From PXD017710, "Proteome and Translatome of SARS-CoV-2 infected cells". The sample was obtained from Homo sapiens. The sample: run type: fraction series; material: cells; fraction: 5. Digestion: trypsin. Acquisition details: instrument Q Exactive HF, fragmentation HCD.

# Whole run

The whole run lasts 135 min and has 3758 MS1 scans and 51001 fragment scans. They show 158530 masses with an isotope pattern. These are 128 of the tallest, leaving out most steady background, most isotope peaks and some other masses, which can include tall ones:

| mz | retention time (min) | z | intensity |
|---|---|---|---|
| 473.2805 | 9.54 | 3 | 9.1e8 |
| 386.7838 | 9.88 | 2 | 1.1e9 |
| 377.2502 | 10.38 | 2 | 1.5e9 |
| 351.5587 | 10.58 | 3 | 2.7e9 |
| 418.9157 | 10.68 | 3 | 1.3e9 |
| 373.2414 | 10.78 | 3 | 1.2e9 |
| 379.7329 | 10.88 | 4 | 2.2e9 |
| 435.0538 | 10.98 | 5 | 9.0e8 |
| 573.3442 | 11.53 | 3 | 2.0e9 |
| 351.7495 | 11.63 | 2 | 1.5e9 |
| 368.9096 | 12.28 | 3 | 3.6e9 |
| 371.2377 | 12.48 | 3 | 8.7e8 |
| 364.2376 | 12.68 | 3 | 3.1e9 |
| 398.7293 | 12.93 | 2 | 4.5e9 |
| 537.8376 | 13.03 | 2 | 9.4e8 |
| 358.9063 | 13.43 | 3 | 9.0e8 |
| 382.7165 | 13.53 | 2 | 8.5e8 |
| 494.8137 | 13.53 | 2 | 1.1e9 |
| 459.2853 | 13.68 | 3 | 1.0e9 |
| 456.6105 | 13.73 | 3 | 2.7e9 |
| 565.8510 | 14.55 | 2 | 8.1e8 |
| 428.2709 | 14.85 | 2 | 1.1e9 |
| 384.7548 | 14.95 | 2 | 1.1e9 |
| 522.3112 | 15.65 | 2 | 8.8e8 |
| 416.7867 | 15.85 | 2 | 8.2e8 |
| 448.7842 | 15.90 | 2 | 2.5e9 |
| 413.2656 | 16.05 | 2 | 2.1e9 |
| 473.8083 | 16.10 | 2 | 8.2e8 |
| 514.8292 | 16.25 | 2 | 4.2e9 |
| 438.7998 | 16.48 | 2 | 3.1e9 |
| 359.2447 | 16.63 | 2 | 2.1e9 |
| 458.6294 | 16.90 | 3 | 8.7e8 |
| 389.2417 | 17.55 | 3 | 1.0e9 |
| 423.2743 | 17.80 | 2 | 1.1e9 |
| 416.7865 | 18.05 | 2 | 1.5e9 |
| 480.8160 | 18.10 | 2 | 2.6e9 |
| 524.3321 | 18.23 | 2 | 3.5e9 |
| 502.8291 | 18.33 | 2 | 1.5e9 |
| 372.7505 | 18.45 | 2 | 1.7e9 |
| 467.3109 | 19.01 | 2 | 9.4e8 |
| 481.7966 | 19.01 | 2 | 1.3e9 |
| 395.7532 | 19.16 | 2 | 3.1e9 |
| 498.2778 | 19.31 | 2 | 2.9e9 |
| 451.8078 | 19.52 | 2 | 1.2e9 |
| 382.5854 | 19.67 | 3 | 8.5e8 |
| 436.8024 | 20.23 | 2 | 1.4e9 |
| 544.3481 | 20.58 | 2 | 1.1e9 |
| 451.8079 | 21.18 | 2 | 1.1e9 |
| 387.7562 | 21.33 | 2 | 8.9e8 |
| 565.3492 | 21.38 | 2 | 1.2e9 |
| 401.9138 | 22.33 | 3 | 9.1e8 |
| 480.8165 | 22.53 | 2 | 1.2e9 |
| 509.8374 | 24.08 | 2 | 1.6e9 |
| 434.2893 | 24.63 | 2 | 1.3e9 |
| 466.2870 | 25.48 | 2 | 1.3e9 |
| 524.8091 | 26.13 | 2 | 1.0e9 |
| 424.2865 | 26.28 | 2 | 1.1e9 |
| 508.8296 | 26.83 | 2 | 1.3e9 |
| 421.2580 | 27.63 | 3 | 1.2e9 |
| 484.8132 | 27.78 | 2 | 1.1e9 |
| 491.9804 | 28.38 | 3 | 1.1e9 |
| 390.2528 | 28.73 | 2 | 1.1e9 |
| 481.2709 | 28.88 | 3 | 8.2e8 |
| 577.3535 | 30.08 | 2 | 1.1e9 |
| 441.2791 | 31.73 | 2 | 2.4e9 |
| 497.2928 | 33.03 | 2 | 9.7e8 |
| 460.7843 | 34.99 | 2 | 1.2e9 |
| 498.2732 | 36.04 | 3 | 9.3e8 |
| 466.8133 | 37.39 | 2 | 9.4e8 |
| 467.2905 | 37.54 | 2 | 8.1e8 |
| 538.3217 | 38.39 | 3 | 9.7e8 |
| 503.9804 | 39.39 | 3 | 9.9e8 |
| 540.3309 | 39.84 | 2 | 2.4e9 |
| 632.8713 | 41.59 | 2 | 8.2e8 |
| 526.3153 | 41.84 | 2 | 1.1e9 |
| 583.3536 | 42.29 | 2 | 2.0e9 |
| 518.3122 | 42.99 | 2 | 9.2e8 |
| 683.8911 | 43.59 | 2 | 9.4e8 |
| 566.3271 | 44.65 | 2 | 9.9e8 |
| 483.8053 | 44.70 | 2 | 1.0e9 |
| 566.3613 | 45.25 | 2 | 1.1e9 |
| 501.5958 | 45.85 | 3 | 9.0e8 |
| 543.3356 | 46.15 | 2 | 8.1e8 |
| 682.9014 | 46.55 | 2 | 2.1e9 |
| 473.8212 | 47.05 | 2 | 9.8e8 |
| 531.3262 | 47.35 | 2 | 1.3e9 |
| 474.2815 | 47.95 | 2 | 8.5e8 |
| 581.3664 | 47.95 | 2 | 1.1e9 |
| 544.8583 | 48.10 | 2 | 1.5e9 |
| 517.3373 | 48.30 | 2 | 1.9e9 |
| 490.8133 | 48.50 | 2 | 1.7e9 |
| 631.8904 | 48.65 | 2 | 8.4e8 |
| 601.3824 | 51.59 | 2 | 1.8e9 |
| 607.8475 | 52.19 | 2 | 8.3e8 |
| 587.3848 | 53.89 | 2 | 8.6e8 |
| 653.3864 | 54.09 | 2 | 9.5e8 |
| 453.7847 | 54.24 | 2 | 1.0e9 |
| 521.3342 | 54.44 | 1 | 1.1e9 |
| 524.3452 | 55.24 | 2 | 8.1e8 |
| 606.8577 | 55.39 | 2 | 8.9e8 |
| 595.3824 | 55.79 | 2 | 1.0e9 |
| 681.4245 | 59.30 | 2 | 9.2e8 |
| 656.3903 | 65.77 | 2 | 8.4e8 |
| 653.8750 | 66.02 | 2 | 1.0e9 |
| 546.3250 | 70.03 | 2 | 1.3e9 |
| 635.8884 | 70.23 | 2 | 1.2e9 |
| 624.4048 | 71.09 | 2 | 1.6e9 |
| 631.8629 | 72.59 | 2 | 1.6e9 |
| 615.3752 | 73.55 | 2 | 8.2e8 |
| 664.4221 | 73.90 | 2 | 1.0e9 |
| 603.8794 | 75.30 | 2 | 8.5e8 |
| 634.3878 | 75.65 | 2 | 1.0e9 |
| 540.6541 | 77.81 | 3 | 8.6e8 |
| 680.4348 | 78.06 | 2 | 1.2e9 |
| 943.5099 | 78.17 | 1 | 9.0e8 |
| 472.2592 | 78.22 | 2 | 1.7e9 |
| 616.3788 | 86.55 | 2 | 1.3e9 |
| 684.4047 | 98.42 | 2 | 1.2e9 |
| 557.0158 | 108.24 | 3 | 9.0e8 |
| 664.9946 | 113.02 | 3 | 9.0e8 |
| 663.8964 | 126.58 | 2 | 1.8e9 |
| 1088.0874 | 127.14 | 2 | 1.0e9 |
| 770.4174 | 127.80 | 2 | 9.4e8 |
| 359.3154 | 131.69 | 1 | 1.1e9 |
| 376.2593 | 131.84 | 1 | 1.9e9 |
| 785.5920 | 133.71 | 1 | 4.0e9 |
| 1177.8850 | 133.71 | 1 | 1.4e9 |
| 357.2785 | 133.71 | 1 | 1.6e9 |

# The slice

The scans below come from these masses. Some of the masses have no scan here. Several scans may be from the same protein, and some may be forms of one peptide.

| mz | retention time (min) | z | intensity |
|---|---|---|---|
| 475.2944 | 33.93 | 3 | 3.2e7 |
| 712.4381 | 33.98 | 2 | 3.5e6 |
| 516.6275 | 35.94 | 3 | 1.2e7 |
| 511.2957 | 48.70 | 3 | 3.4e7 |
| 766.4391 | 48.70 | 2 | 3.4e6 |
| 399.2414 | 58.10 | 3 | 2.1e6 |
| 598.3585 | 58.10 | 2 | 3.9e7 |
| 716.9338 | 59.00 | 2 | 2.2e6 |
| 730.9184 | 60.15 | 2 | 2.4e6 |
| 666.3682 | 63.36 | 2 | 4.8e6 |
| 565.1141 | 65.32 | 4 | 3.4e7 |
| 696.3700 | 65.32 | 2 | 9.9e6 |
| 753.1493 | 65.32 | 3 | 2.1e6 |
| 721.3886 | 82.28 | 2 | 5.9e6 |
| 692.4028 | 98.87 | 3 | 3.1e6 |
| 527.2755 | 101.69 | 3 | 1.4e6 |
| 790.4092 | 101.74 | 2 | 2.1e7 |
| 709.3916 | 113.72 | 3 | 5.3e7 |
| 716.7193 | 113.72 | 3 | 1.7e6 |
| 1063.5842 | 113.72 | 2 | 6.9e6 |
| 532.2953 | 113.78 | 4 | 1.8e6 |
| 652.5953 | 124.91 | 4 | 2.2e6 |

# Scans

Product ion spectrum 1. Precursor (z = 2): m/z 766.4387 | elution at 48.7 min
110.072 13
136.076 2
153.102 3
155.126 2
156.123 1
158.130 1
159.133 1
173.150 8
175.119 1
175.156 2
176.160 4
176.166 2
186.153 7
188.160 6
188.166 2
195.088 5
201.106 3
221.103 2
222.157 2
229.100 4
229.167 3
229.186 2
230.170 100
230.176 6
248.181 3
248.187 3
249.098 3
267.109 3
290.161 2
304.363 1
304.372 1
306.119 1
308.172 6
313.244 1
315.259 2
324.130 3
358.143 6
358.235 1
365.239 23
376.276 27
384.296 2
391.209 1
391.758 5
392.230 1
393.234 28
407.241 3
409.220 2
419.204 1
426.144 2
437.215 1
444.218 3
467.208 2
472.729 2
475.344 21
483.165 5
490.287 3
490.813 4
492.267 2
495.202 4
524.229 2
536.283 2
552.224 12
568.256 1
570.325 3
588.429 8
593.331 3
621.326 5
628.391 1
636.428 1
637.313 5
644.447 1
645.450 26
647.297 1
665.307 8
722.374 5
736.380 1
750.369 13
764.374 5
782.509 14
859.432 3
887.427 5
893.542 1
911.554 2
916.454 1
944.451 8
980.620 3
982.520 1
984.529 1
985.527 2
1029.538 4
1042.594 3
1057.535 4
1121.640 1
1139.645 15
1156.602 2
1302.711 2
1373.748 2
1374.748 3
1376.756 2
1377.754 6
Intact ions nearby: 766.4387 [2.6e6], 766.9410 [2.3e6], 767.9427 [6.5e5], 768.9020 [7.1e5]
Peptide: [TMT6plex]-YPMEHGIVK[TMT6plex], 0.99
Peaks accounted for:
* 110.07 = H immonium
* 136.08 = Y immonium
* 195.09 = int HG
* 201.11 = int PM-CO
* 229.10 = int PM
* 230.17 = intact tag
* 249.10 = int EH-H2O
* 267.11 = int EH
* 306.12 = int EHG-H2O
* 308.17 = int HGI
* 324.13 = int EHG
* 358.14 = int PME
* 365.24 = a1+
* 376.28 = y1+
* 391.76 = y5++
* 393.23 = b1+
* 407.24 = int HGIV
* 437.22 = int EHGI
* 444.22 = b5++
* 472.73 = b6++
* 475.34 = y2+
* 490.29 = b2+
* 495.20 = int PMEH
* 552.22 = int PMEHG
* 570.33 = y8++
* 588.43 = y3+
* 593.33 = a3+
* 621.33 = b3+
* 645.45 = y4+
* 665.31 = int PMEHGI
* 722.37 = a4+
* 750.37 = b4+
* 782.51 = y5+
* 859.43 = a5+
* 887.43 = b5+
* 893.54 = y6-H2O+
* 911.55 = y6+
* 916.45 = a6+
* 944.45 = b6+
* 1029.54 = a7+
* 1042.59 = y7+
* 1057.54 = b7+
* 1121.64 = y8-H2O+
* 1139.65 = y8+
* 1156.60 = b8+

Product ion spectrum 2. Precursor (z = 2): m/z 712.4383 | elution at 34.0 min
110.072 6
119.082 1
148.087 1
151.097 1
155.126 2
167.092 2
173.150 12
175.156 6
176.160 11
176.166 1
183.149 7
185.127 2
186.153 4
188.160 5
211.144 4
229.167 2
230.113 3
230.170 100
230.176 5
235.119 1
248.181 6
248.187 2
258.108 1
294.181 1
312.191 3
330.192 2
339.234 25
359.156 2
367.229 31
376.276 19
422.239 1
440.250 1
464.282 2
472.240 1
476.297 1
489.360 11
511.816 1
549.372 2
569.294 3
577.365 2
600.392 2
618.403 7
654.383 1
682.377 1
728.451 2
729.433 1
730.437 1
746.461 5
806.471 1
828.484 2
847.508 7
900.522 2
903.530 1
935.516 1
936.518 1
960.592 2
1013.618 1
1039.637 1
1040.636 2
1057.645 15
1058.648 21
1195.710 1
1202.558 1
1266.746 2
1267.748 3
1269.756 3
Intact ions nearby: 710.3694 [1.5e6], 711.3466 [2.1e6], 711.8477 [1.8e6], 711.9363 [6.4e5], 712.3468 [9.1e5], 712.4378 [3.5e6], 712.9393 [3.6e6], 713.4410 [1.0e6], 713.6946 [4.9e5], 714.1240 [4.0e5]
Peptide: [TMT6plex]-HPLTQELK[TMT6plex], 0.99
Peaks accounted for:
* 110.07 = H immonium
* 230.17 = intact tag
* 294.18 = int PLT-H2O
* 312.19 = int PLT
* 339.23 = a1+
* 359.16 = int TQE
* 367.23 = b1+
* 376.28 = y1+
* 440.25 = int PLTQ
* 464.28 = b2+
* 472.24 = int LTQE
* 489.36 = y2+
* 549.37 = a3+
* 569.29 = int PLTQE
* 577.37 = b3+
* 600.39 = y3-H2O+
* 618.40 = y3+
* 682.38 = int PLTQEL
* 728.45 = y4-H2O+
* 729.43 = y4-NH3+
* 746.46 = y4+
* 806.47 = b5+
* 847.51 = y5+
* 935.52 = b6+
* 960.59 = y6+
* 1039.64 = y7-H2O+
* 1040.64 = y7-H2O+ 13C
* 1057.65 = y7+

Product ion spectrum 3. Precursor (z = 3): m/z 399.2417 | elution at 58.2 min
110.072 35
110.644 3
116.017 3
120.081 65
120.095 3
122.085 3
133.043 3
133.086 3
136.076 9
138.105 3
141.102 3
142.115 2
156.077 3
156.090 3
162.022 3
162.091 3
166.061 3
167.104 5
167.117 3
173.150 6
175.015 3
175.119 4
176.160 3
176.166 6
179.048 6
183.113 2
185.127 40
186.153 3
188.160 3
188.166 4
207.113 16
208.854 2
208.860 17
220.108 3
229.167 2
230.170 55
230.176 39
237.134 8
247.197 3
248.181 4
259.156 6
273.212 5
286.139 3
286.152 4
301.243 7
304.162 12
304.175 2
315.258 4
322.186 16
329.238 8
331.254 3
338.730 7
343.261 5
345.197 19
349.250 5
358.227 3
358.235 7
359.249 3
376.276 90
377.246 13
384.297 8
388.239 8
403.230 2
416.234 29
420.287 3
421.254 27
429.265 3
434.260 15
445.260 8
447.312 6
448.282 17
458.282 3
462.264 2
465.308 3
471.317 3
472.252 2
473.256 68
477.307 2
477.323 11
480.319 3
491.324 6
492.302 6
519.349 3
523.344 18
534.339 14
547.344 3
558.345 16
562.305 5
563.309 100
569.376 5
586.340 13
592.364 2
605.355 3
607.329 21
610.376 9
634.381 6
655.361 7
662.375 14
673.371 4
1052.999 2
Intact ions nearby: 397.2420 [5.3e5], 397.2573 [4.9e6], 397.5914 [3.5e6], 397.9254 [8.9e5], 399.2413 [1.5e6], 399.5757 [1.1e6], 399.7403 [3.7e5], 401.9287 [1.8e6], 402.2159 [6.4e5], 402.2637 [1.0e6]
Peptide: [TMT6plex]-DAGLSFK[TMT6plex], 0.99
Peaks accounted for:
* 120.08 = F immonium
* 230.17 = intact tag
* 345.20 = b1+
* 359.25 = y1-NH3+
* 376.28 = y1+
* 388.24 = a2+
* 416.23 = b2+
* 445.26 = a3+
* 473.26 = b3+
* 523.34 = y2+
* 558.35 = a4+
* 586.34 = b4+
* 592.36 = y3-H2O+
* 610.38 = y3+
* 655.36 = b5-H2O+
* 673.37 = b5+

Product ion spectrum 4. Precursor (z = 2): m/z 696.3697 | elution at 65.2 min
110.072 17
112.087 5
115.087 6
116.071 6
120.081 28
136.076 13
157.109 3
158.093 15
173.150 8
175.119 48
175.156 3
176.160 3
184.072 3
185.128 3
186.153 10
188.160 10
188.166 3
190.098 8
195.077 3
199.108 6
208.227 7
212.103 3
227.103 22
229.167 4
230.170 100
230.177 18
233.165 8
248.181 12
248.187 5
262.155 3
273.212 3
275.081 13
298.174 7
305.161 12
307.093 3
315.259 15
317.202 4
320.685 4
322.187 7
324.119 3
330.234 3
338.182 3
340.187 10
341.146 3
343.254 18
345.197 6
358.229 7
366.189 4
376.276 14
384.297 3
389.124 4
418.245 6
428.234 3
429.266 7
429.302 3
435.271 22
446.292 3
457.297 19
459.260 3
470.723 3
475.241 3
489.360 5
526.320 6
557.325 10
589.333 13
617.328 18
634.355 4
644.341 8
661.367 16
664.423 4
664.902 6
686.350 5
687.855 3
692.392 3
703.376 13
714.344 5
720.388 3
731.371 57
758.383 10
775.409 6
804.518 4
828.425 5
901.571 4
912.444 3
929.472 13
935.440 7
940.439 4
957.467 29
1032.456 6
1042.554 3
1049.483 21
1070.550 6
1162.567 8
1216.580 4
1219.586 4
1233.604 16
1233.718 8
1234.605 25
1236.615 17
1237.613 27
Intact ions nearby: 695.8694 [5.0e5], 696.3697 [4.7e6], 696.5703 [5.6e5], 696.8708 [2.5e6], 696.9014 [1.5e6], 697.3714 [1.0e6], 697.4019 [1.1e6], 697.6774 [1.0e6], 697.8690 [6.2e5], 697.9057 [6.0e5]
Peptide: [TMT6plex]-LNC[Carbamidomethyl]NPELFR, 0.99
Peaks accounted for:
* 112.09 = R-NH3 immonium
* 120.08 = F immonium
* 157.11 = y1-H2O+
* 158.09 = y1-NH3+
* 175.12 = y1+
* 199.11 = int PE-CO
* 212.10 = int NP
* 227.10 = int PE
* 230.17 = intact tag
* 275.08 = int NC[Carbamidomethyl]
* 305.16 = y2-NH3+
* 315.26 = a1+
* 322.19 = y2+
* 340.19 = int PEL
* 341.15 = int NPE
* 343.25 = b1+
* 389.12 = int NC[Carbamidomethyl]N
* 418.25 = y3-NH3+
* 429.30 = a2+
* 435.27 = y3+
* 457.30 = b2+
* 589.33 = a3+
* 617.33 = b3+
* 644.34 = y5-NH3+
* 661.37 = y5+
* 687.86 = prec-NH3++
* 703.38 = a4+
* 714.34 = b4-NH3+
* 731.37 = b4+
* 758.38 = y6-NH3+
* 775.41 = y6+
* 828.43 = b5+
* 929.47 = a6+
* 935.44 = y7+
* 940.44 = b6-NH3+
* 957.47 = b6+
* 1032.46 = y8-NH3+
* 1042.55 = a7+
* 1049.48 = y8+
* 1070.55 = b7+

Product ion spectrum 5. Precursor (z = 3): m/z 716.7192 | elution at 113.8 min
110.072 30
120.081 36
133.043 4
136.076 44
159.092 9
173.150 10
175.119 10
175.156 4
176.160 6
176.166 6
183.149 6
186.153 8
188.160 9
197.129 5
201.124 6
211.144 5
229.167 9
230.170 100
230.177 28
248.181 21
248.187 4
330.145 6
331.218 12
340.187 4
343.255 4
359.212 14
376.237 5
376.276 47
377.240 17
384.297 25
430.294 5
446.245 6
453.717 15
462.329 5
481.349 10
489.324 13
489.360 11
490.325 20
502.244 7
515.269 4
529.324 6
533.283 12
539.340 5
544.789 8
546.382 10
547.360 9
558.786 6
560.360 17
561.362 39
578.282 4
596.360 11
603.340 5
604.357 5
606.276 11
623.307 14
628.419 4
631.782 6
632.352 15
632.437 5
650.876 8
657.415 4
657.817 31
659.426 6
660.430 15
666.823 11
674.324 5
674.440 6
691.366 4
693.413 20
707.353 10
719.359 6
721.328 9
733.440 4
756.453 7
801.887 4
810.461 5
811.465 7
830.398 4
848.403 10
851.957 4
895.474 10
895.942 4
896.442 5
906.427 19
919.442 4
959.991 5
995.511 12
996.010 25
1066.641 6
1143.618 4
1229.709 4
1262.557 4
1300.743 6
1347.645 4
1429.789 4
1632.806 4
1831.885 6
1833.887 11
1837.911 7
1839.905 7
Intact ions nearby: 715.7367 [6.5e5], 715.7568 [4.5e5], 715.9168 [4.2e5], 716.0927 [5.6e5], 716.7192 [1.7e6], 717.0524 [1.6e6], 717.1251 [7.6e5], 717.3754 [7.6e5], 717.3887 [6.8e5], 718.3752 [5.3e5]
Peptide: no reliable match

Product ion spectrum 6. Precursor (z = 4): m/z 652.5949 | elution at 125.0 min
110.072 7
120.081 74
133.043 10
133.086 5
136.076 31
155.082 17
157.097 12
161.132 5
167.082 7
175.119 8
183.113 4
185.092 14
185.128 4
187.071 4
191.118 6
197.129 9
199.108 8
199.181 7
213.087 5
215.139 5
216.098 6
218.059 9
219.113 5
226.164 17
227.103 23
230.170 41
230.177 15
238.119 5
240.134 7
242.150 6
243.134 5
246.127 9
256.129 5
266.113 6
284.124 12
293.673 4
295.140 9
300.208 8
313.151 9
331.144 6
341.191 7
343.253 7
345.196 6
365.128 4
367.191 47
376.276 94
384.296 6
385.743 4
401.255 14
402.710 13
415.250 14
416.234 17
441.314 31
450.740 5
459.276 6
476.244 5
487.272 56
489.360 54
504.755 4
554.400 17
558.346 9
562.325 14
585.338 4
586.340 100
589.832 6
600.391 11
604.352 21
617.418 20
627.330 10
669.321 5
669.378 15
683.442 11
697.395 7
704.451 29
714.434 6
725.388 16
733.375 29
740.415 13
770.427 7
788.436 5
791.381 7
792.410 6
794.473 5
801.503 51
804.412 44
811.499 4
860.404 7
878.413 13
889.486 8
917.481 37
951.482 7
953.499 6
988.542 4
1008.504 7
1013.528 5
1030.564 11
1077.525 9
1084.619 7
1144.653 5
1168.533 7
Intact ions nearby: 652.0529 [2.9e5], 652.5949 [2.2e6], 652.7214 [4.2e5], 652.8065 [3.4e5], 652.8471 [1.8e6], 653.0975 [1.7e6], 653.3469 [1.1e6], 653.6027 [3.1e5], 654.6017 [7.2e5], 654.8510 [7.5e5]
Peptide: [TMT6plex]-DAAVM[Oxidation]AFGC[Carbamidomethyl]ILEGPEPSQLK[TMT6plex], 0.99
Peaks accounted for:
* 120.08 = F immonium
* 133.04 = C(cam) immonium
* 155.08 = int GP
* 157.10 = int PS-CO
* 167.08 = int PS-H2O
* 185.09 = int PS
* 187.07 = int EG
* 191.12 = int AF-CO
* 199.11 = int PE-CO
* 215.14 = int LE-CO
* 216.10 = int SQ
* 218.06 = int GC[Carbamidomethyl]
* 219.11 = int AF
* 227.10 = int PE
* 230.17 = intact tag
* 242.15 = int QL
* 243.13 = int LE
* 266.11 = int EGP-H2O
* 284.12 = int EGP
* 295.14 = int PSQ-H2O
* 313.15 = int PSQ
* 331.14 = int GC[Carbamidomethyl]I
* 345.20 = b1+
* 365.13 = int FGC[Carbamidomethyl]
* 376.28 = y1+
* 401.26 = y5++
* 416.23 = b2+
* 459.28 = a3+
* 487.27 = b3+
* 489.36 = y2+
* 558.35 = a4+
* 586.34 = b4+
* 600.39 = y3-NH3+
* 617.42 = y3+
* 669.38 = b5-CH4SO+
* 704.45 = y4+
* 733.38 = b5+
* 740.42 = b6-CH4SO+
* 801.50 = y5+
* 804.41 = b6+
* 951.48 = b7+
* 1008.50 = b8+
* 1084.62 = y8+
* 1168.53 = b9+

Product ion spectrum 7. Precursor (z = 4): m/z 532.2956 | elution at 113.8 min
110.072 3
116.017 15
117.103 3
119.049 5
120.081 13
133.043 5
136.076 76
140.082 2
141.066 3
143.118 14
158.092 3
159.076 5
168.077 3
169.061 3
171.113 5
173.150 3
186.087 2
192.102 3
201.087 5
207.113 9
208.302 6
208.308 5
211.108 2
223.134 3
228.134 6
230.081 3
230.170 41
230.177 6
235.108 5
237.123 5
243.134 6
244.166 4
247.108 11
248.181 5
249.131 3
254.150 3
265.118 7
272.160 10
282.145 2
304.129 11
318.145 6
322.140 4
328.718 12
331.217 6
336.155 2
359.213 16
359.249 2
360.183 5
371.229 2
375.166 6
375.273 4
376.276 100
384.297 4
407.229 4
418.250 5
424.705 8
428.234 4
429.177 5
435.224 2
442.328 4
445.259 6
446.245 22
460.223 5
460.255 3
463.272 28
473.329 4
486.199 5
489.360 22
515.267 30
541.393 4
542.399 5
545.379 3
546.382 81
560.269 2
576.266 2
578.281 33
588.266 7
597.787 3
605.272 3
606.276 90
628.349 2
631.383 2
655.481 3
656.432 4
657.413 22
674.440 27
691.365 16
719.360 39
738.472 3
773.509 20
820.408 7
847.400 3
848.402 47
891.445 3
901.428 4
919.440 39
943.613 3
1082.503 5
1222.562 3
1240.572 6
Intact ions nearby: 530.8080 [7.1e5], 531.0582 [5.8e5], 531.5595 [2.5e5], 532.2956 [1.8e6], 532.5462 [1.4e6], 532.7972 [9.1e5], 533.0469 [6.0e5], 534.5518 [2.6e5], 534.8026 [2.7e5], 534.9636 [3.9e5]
Peptide: [TMT6plex]-ESC[Carbamidomethyl]LEAYTGIVQGLK[TMT6plex], 0.99
Peaks accounted for:
* 133.04 = C(cam) immonium
* 136.08 = Y immonium
* 141.07 = int TG-H2O
* 143.12 = int GI-CO
* 158.09 = int QG-CO
* 159.08 = int TG
* 171.11 = int GI
* 186.09 = int QG
* 201.09 = int EA
* 207.11 = int AY-CO
* 228.13 = int VQ
* 230.17 = intact tag
* 235.11 = int AY
* 237.12 = int YT-CO
* 243.13 = int LE
* 247.11 = int YT-H2O
* 254.15 = int TGI-H2O
* 265.12 = int YT
* 272.16 = int TGI
* 304.13 = int YTG-H2O
* 318.15 = int AYT-H2O
* 322.14 = int YTG
* 331.22 = a1+
* 336.16 = int AYT
* 359.21 = b1+
* 359.25 = y1-NH3+
* 371.23 = int TGIV
* 376.28 = y1+
* 418.25 = a2+
* 428.23 = b2-H2O+
* 435.22 = int YTGI
* 446.25 = b2+
* 489.36 = y2+
* 546.38 = y3+
* 578.28 = a3+
* 588.27 = b3-H2O+
* 606.28 = b3+
* 656.43 = y4-H2O+
* 657.41 = y4-NH3+
* 674.44 = y4+
* 691.37 = a4+
* 719.36 = b4+
* 773.51 = y5+
* 820.41 = a5+
* 848.40 = b5+
* 891.45 = a6+
* 901.43 = b6-H2O+
* 919.44 = b6+
* 943.61 = y7+
* 1082.50 = b7+
* 1222.56 = b9-H2O+
* 1240.57 = b9+

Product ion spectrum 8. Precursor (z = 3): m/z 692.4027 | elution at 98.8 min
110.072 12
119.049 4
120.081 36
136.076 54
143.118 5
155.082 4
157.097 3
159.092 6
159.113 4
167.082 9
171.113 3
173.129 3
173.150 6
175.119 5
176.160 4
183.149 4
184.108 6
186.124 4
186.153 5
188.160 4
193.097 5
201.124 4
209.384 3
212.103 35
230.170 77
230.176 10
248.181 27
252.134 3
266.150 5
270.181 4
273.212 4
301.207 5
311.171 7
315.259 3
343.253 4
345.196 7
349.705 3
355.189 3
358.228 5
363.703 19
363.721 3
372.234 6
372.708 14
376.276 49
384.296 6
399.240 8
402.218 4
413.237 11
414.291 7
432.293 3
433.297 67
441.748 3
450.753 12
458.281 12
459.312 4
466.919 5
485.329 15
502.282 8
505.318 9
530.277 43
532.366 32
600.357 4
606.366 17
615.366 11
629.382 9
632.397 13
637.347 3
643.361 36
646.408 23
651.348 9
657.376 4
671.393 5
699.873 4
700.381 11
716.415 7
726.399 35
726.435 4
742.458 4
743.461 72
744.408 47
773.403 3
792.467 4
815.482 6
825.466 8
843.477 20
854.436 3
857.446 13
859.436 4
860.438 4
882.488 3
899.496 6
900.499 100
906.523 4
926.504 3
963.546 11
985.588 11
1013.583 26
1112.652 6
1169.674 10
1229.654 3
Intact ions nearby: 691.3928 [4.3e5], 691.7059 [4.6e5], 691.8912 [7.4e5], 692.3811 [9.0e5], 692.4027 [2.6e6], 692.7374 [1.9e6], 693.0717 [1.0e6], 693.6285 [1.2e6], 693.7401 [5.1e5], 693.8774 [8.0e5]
Peptide: [TMT6plex]-DGQLTVGLVGYPNVGK[TMT6plex], 0.99
Peaks accounted for:
* 136.08 = Y immonium
* 143.12 = int GL-CO
* 157.10 = int VG
* 171.11 = int GL
* 173.13 = int TV-CO
* 184.11 = int PN-CO
* 201.12 = int TV
* 212.10 = int PN
* 230.17 = intact tag
* 270.18 = int VGL
* 311.17 = int PNV
* 345.20 = b1+
* 363.72 = y5-NH3++
* 372.23 = y5++
* 376.28 = y1+
* 402.22 = b2+
* 433.30 = y2+
* 502.28 = a3+
* 530.28 = b3+
* 532.37 = y3+
* 615.37 = a4+
* 629.38 = y4-NH3+
* 643.36 = b4+
* 646.41 = y4+
* 716.42 = a5+
* 726.40 = b5-H2O+
* 726.44 = y5-NH3+
* 743.46 = y5+
* 744.41 = b5+
* 815.48 = a6+
* 825.47 = b6-H2O+
* 843.48 = b6+
* 882.49 = b7-H2O+
* 900.50 = b7+
* 906.52 = y6+
* 963.55 = y7+
* 985.59 = a8+
* 1013.58 = b8+
* 1112.65 = b9+
* 1169.67 = b10+

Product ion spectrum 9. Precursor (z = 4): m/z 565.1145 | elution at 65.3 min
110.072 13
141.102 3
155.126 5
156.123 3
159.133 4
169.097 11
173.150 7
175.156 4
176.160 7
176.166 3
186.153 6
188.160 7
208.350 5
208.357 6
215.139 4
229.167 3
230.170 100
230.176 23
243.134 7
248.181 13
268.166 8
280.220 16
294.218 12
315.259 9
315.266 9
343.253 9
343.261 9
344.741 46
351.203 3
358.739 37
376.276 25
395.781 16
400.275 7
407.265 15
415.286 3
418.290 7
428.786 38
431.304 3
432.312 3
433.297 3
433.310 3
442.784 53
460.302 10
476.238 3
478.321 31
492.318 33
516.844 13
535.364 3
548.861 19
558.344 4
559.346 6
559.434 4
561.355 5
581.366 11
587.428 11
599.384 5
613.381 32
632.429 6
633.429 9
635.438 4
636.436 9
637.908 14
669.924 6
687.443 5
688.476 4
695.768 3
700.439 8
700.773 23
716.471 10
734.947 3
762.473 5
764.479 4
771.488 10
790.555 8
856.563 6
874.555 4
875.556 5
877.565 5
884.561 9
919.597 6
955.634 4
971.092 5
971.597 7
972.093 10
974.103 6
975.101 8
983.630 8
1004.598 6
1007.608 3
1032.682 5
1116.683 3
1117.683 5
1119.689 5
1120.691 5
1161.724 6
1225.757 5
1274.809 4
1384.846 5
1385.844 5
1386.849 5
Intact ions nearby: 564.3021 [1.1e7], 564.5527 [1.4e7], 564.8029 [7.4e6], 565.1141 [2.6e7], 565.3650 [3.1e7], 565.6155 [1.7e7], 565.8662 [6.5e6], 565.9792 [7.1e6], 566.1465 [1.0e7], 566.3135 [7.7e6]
Peptide: [TMT6plex]-K[TMT6plex]EPAVLELEGK[TMT6plex]K[TMT6plex], 0.98
Peaks accounted for:
* 230.17 = intact tag
* 268.17 = int PAV
* 294.22 = b1++
* 358.74 = b2++
* 376.28 = y1+
* 395.78 = y3++
* 407.27 = b3++
* 442.78 = b4++
* 460.30 = y4++
* 492.32 = b5++
* 516.84 = y5++
* 548.86 = b6++
* 559.43 = a1+
* 581.37 = y6++
* 587.43 = b1+
* 613.38 = b7++
* 637.91 = y7++
* 669.92 = b8++
* 687.44 = y8++
* 688.48 = a2+
* 716.47 = b2+
* 771.49 = y10++
* 790.56 = y3+
* 856.56 = a4+
* 884.56 = b4+
* 919.60 = y4+
* 955.63 = a5+
* 983.63 = b5+
* 1032.68 = y5+
* 1161.72 = y6+
* 1225.76 = b7+
* 1274.81 = y7+

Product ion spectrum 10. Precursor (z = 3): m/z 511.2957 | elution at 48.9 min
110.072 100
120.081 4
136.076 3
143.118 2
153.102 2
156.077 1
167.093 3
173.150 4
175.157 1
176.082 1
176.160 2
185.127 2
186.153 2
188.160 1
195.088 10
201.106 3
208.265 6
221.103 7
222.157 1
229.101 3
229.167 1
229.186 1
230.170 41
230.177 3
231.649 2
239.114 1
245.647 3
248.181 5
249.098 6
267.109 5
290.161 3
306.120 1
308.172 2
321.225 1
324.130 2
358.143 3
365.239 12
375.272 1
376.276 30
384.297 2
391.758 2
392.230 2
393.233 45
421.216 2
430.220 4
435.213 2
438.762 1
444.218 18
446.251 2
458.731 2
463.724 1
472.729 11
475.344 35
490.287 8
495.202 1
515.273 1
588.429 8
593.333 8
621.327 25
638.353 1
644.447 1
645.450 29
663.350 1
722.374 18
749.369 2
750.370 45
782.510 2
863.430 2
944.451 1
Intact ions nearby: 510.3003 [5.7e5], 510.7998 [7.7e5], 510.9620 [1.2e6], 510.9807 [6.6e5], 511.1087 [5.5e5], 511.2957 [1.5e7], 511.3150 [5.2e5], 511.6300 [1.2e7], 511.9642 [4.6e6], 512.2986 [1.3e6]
The same neutral mass as scan 1, at another charge and at about the same time. Recurring here: scan 1's b6+, b6++, y1+, y2+, y3+, y4+, y5+ and y5++.
Peptide: [TMT6plex]-YPMEHGIVK[TMT6plex], 0.99
Peaks accounted for:
* 110.07 = H immonium
* 136.08 = Y immonium
* 167.09 = int HG-CO
* 195.09 = int HG
* 201.11 = int PM-CO
* 229.10 = int PM
* 230.17 = intact tag
* 239.11 = int EH-CO
* 249.10 = int EH-H2O
* 267.11 = int EH
* 306.12 = int EHG-H2O
* 308.17 = int HGI
* 324.13 = int EHG
* 358.14 = int PME
* 365.24 = a1+
* 376.28 = y1+
* 391.76 = y5++
* 393.23 = b1+
* 435.21 = b5-H2O++
* 444.22 = b5++
* 463.72 = b6-H2O++
* 472.73 = b6++
* 475.34 = y2+
* 490.29 = b2+
* 495.20 = int PMEH
* 588.43 = y3+
* 593.33 = a3+
* 621.33 = b3+
* 645.45 = y4+
* 722.37 = a4+
* 750.37 = b4+
* 782.51 = y5+
* 944.45 = b6+

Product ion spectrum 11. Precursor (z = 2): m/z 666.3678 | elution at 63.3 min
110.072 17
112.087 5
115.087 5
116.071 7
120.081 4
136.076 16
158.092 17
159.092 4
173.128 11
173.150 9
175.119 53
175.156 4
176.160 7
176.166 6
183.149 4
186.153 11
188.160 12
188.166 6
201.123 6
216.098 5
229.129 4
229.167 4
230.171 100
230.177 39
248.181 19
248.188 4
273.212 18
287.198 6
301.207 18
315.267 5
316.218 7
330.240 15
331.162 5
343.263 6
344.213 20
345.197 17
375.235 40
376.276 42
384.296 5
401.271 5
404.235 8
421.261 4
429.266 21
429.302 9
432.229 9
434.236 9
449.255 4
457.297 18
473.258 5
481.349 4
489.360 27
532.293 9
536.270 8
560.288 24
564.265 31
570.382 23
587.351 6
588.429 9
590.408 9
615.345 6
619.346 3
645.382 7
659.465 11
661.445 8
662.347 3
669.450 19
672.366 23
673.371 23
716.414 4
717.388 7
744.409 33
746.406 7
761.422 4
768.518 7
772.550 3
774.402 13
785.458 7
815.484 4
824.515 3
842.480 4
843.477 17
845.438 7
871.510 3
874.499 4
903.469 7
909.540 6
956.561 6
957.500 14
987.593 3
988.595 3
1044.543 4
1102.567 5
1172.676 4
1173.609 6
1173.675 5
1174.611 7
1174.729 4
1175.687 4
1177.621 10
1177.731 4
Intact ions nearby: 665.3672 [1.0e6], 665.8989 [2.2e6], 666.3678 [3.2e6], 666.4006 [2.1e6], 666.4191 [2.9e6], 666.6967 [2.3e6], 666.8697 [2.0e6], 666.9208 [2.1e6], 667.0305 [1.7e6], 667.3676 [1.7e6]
Peptide: [TMT6plex]-AQWGIGDSIR, 0.99
Peaks accounted for:
* 112.09 = R-NH3 immonium
* 158.09 = y1-NH3+
* 159.09 = W immonium
* 175.12 = y1+
* 230.17 = intact tag
* 273.21 = a1+
* 301.21 = b1+
* 375.24 = y3+
* 401.27 = a2+
* 429.27 = b2+
* 587.35 = a3+
* 615.35 = b3+
* 672.37 = b4+
* 717.39 = y7+
* 785.46 = b5+
* 842.48 = b6+
* 903.47 = y8+
* 957.50 = b7+

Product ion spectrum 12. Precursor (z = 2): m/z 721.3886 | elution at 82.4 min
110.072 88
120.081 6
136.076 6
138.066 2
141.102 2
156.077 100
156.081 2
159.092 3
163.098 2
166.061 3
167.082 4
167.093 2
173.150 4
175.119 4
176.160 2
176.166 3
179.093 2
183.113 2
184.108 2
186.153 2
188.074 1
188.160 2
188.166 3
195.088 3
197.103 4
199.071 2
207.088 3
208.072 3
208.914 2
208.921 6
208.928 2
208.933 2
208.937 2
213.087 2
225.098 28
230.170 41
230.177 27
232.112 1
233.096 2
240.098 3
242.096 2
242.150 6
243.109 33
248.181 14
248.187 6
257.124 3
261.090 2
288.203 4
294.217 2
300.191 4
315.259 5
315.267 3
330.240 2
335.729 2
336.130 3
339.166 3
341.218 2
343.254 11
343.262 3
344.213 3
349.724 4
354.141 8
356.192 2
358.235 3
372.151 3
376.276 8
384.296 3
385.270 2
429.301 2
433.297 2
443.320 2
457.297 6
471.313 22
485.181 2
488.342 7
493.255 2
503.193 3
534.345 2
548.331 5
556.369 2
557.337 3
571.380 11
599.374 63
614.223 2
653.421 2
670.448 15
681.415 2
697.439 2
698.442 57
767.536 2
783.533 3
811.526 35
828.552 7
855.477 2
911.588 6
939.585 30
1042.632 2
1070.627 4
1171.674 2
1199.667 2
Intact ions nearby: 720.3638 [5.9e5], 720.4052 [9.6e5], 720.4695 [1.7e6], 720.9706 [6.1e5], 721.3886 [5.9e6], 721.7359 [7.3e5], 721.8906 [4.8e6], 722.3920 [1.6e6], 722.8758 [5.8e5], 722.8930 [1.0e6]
Peptide: [TMT6plex]-LQQVLQMESH, 0.99
Peaks accounted for:
* 110.07 = H immonium
* 138.07 = y1-H2O+
* 156.08 = y1+
* 225.10 = y2-H2O+
* 230.17 = intact tag
* 233.10 = int ME-CO
* 242.15 = int LQ
* 243.11 = y2+
* 257.12 = int QQ
* 261.09 = int ME
* 315.26 = a1+
* 341.22 = int QVL
* 343.25 = b1+
* 354.14 = y3-H2O+
* 356.19 = int QQV
* 372.15 = y3+
* 443.32 = a2+
* 471.31 = b2+
* 485.18 = y4-H2O+
* 503.19 = y4+
* 571.38 = a3+
* 599.37 = b3+
* 614.22 = y5-NH3+
* 670.45 = a4+
* 681.42 = b4-NH3+
* 698.44 = b4+
* 783.53 = a5+
* 811.53 = b5+
* 911.59 = a6+
* 939.59 = b6+
* 1042.63 = a7+
* 1070.63 = b7+
* 1171.67 = a8+
* 1199.67 = b8+

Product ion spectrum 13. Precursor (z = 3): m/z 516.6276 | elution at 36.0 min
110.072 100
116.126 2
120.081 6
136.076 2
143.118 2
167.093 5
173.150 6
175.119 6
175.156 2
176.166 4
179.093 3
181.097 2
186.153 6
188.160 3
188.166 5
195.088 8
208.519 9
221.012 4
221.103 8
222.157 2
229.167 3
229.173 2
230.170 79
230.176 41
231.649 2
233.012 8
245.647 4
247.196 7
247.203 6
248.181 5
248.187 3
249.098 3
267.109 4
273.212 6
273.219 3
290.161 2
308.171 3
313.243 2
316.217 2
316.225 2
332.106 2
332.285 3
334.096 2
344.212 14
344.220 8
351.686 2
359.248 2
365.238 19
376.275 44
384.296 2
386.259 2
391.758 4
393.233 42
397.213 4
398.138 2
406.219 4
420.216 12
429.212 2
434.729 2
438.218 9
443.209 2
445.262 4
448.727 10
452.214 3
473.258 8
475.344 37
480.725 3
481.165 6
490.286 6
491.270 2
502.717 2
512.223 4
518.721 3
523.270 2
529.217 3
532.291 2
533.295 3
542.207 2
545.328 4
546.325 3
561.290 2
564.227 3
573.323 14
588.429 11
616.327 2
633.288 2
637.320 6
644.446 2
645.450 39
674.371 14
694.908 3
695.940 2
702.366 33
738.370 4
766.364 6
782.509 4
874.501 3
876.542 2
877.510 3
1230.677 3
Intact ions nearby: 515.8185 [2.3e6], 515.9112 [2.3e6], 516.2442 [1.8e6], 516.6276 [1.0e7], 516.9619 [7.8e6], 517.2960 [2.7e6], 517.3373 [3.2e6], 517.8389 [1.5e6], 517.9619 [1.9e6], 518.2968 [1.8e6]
Compared with scan 10, the neutral mass is about 16.00 Da heavier. The peaks in common include that scan's b1+, b2+, y1+, y2+, y3+, y4+, y5+ and y5++. Moved by the same mass, divided by the ion's charge: that scan's b3+ to 637.32, b4+ to 766.36, b5++ to 452.21, b6++ to 480.73.
Peptide: [TMT6plex]-YPM[Oxidation]EHGIVK[TMT6plex], 0.99
Peaks accounted for:
* 110.07 = H immonium
* 136.08 = Y immonium
* 167.09 = int HG-CO
* 195.09 = int HG
* 230.17 = intact tag
* 249.10 = int EH-H2O
* 267.11 = int EH
* 308.17 = int HGI
* 359.25 = y1-NH3+
* 365.24 = a1+
* 376.28 = y1+
* 391.76 = y5++
* 393.23 = b1+
* 443.21 = b5-H2O++
* 452.21 = b5++
* 475.34 = y2+
* 480.73 = b6++
* 490.29 = b2+
* 573.32 = b3-CH4SO+
* 588.43 = y3+
* 637.32 = b3+
* 645.45 = y4+
* 702.37 = b4-CH4SO+
* 738.37 = a4+
* 766.36 = b4+
* 782.51 = y5+

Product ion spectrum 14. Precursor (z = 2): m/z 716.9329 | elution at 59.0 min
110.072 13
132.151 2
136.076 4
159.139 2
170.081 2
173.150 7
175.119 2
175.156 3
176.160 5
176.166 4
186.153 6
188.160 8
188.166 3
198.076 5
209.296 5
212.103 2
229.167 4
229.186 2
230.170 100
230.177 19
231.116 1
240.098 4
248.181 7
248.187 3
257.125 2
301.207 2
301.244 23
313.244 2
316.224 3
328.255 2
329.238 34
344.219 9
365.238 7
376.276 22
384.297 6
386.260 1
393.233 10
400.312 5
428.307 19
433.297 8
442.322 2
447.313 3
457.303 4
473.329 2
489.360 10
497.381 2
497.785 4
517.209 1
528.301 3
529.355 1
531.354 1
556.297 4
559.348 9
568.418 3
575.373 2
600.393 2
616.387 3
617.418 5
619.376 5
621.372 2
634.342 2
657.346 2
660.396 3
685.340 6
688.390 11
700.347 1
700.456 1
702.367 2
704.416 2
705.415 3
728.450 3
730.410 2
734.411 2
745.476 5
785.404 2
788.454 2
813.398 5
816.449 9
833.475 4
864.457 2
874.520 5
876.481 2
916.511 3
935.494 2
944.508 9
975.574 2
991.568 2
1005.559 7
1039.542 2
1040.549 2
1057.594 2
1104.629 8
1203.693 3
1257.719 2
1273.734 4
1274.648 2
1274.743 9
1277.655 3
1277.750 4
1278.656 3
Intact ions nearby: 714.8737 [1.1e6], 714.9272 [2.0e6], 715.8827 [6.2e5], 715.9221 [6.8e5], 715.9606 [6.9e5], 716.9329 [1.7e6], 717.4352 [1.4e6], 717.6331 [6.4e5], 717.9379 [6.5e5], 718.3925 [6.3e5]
Peptide: [TMT6plex]-VVMEQQLK[TMT6plex], 0.99
Peaks accounted for:
* 230.17 = intact tag
* 301.24 = a1+
* 329.24 = b1+
* 376.28 = y1+
* 400.31 = a2+
* 428.31 = b2+
* 489.36 = y2+
* 517.21 = int MEQQ
* 531.35 = a3+
* 559.35 = b3+
* 600.39 = y3-NH3+
* 617.42 = y3+
* 660.40 = a4+
* 688.39 = b4+
* 728.45 = y4-NH3+
* 745.48 = y4+
* 788.45 = a5+
* 816.45 = b5+
* 874.52 = y5+
* 916.51 = a6+
* 944.51 = b6+
* 1005.56 = y6+
* 1057.59 = b7+
* 1104.63 = y7+

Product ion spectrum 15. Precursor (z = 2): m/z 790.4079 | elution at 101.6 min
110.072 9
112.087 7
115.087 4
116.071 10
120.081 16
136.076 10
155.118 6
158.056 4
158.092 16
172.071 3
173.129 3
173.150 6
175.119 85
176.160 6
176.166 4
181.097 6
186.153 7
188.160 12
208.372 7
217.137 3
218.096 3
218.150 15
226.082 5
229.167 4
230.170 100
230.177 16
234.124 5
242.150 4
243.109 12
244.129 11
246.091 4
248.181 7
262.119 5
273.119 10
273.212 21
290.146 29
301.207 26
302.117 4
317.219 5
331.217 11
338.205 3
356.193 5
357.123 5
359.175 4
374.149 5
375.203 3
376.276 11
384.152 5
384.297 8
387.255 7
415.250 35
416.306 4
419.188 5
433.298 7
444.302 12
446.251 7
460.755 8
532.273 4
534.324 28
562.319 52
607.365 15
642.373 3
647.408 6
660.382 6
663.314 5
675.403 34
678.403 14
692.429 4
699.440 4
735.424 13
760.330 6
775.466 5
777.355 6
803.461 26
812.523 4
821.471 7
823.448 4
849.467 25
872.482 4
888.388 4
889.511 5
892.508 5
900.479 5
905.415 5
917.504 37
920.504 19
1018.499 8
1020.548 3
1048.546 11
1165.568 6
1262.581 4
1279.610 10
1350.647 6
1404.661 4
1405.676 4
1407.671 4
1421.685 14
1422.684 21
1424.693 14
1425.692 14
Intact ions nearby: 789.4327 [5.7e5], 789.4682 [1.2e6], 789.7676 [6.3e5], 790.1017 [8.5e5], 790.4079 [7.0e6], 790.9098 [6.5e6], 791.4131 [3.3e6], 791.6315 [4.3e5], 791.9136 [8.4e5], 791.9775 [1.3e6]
Peptide: [TMT6plex]-ANFLQNMIEDR, 0.99
Peaks accounted for:
* 112.09 = R-NH3 immonium
* 120.08 = F immonium
* 158.09 = y1-NH3+
* 175.12 = y1+
* 218.10 = int NM-CO
* 230.17 = intact tag
* 234.12 = int NF-CO
* 242.15 = int LQ
* 243.11 = int QN
* 246.09 = int NM
* 262.12 = int NF
* 273.12 = y2-NH3+
* 273.21 = a1+
* 290.15 = y2+
* 301.21 = b1+
* 356.19 = int LQN
* 359.18 = int NMI
* 374.15 = int QNM
* 375.20 = int NFL
* 387.26 = a2+
* 415.25 = b2+
* 419.19 = y3+
* 532.27 = y4+
* 534.32 = a3+
* 562.32 = b3+
* 647.41 = a4+
* 663.31 = y5+
* 675.40 = b4+
* 760.33 = y6-NH3+
* 775.47 = a5+
* 777.36 = y6+
* 803.46 = b5+
* 888.39 = y7-NH3+
* 889.51 = a6+
* 900.48 = b6-NH3+
* 905.42 = y7+
* 917.50 = b6+
* 1018.50 = y8+
* 1020.55 = a7+
* 1048.55 = b7+
* 1165.57 = y9+
* 1262.58 = y10-NH3+
* 1279.61 = y10+

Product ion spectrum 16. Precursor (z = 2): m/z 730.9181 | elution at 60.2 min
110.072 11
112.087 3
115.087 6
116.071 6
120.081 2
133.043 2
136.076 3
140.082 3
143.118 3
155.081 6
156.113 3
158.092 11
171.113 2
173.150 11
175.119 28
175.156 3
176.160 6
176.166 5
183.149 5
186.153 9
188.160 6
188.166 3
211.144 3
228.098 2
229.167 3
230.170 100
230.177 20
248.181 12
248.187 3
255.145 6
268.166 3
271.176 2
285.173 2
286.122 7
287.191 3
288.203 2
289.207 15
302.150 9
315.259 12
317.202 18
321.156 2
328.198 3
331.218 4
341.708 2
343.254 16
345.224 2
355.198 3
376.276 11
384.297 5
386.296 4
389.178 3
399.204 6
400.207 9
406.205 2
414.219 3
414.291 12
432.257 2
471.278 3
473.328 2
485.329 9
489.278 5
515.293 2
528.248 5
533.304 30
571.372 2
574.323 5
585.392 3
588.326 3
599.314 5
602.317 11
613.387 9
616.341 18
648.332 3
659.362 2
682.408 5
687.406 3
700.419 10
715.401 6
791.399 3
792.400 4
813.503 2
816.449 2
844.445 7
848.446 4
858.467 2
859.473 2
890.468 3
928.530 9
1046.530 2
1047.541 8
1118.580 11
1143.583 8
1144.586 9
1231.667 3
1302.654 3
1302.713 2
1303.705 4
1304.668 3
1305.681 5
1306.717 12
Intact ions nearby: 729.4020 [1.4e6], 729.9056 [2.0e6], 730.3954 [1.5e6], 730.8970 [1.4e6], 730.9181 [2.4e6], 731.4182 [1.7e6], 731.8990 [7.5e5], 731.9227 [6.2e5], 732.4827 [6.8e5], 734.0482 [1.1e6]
Peptide: [TMT6plex]-LAAQSLDTSGLR, 0.99
Peaks accounted for:
* 112.09 = R-NH3 immonium
* 158.09 = y1-NH3+
* 175.12 = y1+
* 230.17 = intact tag
* 271.18 = y2-NH3+
* 288.20 = y2+
* 315.26 = a1+
* 328.20 = y3-NH3+
* 343.25 = b1+
* 345.22 = y3+
* 386.30 = a2+
* 414.29 = b2+
* 432.26 = y4+
* 485.33 = b3+
* 515.29 = y5-H2O+
* 533.30 = y5+
* 585.39 = a4+
* 613.39 = b4+
* 648.33 = y6+
* 682.41 = b5-H2O+
* 700.42 = b5+
* 813.50 = b6+
* 848.45 = y8+
* 928.53 = b7+
* 1047.54 = y10+
* 1118.58 = y11+

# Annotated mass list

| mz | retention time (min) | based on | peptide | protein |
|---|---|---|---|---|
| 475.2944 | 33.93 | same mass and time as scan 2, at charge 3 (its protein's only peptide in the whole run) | [TMT6plex]-HPLTQELK[TMT6plex] | MRPS6 (rests on one peptide) |
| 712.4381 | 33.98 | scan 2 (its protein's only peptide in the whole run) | [TMT6plex]-HPLTQELK[TMT6plex] | MRPS6 (rests on one peptide) |
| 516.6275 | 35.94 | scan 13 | [TMT6plex]-YPM[Oxidation]EHGIVK[TMT6plex] | ACTR1A |
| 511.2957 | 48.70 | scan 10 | [TMT6plex]-YPMEHGIVK[TMT6plex] | ACTR1A |
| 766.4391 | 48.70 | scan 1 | [TMT6plex]-YPMEHGIVK[TMT6plex] | ACTR1A |
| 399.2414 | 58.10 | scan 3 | [TMT6plex]-DAGLSFK[TMT6plex] | RBM22 |
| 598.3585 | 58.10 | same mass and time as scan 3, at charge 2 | [TMT6plex]-DAGLSFK[TMT6plex] | RBM22 |
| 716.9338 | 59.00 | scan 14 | [TMT6plex]-VVMEQQLK[TMT6plex] | INPP5F |
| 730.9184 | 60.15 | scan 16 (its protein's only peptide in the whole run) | [TMT6plex]-LAAQSLDTSGLR | CENPB (rests on one peptide) |
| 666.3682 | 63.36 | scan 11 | [TMT6plex]-AQWGIGDSIR | SESTD1 |
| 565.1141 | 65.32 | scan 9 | [TMT6plex]-K[TMT6plex]EPAVLELEGK[TMT6plex]K[TMT6plex] | CAP1 |
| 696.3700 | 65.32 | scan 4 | [TMT6plex]-LNC[Carbamidomethyl]NPELFR | SEC24A |
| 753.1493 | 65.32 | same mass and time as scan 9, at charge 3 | [TMT6plex]-K[TMT6plex]EPAVLELEGK[TMT6plex]K[TMT6plex] | CAP1 |
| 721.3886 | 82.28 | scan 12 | [TMT6plex]-LQQVLQMESH | KPNB1 |
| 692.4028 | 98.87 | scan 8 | [TMT6plex]-DGQLTVGLVGYPNVGK[TMT6plex] | LSG1 |
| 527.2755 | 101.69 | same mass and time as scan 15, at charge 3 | [TMT6plex]-ANFLQNMIEDR | SEC24A |
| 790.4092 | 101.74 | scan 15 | [TMT6plex]-ANFLQNMIEDR | SEC24A |
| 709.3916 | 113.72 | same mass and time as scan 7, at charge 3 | [TMT6plex]-ESC[Carbamidomethyl]LEAYTGIVQGLK[TMT6plex] | KPNB1 |
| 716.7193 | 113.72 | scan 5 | not assigned | - |
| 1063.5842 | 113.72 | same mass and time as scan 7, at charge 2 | [TMT6plex]-ESC[Carbamidomethyl]LEAYTGIVQGLK[TMT6plex] | KPNB1 |
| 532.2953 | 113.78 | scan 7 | [TMT6plex]-ESC[Carbamidomethyl]LEAYTGIVQGLK[TMT6plex] | KPNB1 |
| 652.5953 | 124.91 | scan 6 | [TMT6plex]-DAAVM[Oxidation]AFGC[Carbamidomethyl]ILEGPEPSQLK[TMT6plex] | KPNB1 |

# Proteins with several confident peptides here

- Scans 4 and 15: 2 peptides of Protein transport protein Sec24A (SEC24A, O95486). These scans cover residues 379-387 and 1063-1073 of its 1093 residues.
- Scans 6, 7 and 12: 3 peptides of Importin subunit beta-1 (KPNB1, Q14974). These scans cover residues 384-403, 558-567 and 763-777 of its 876 residues.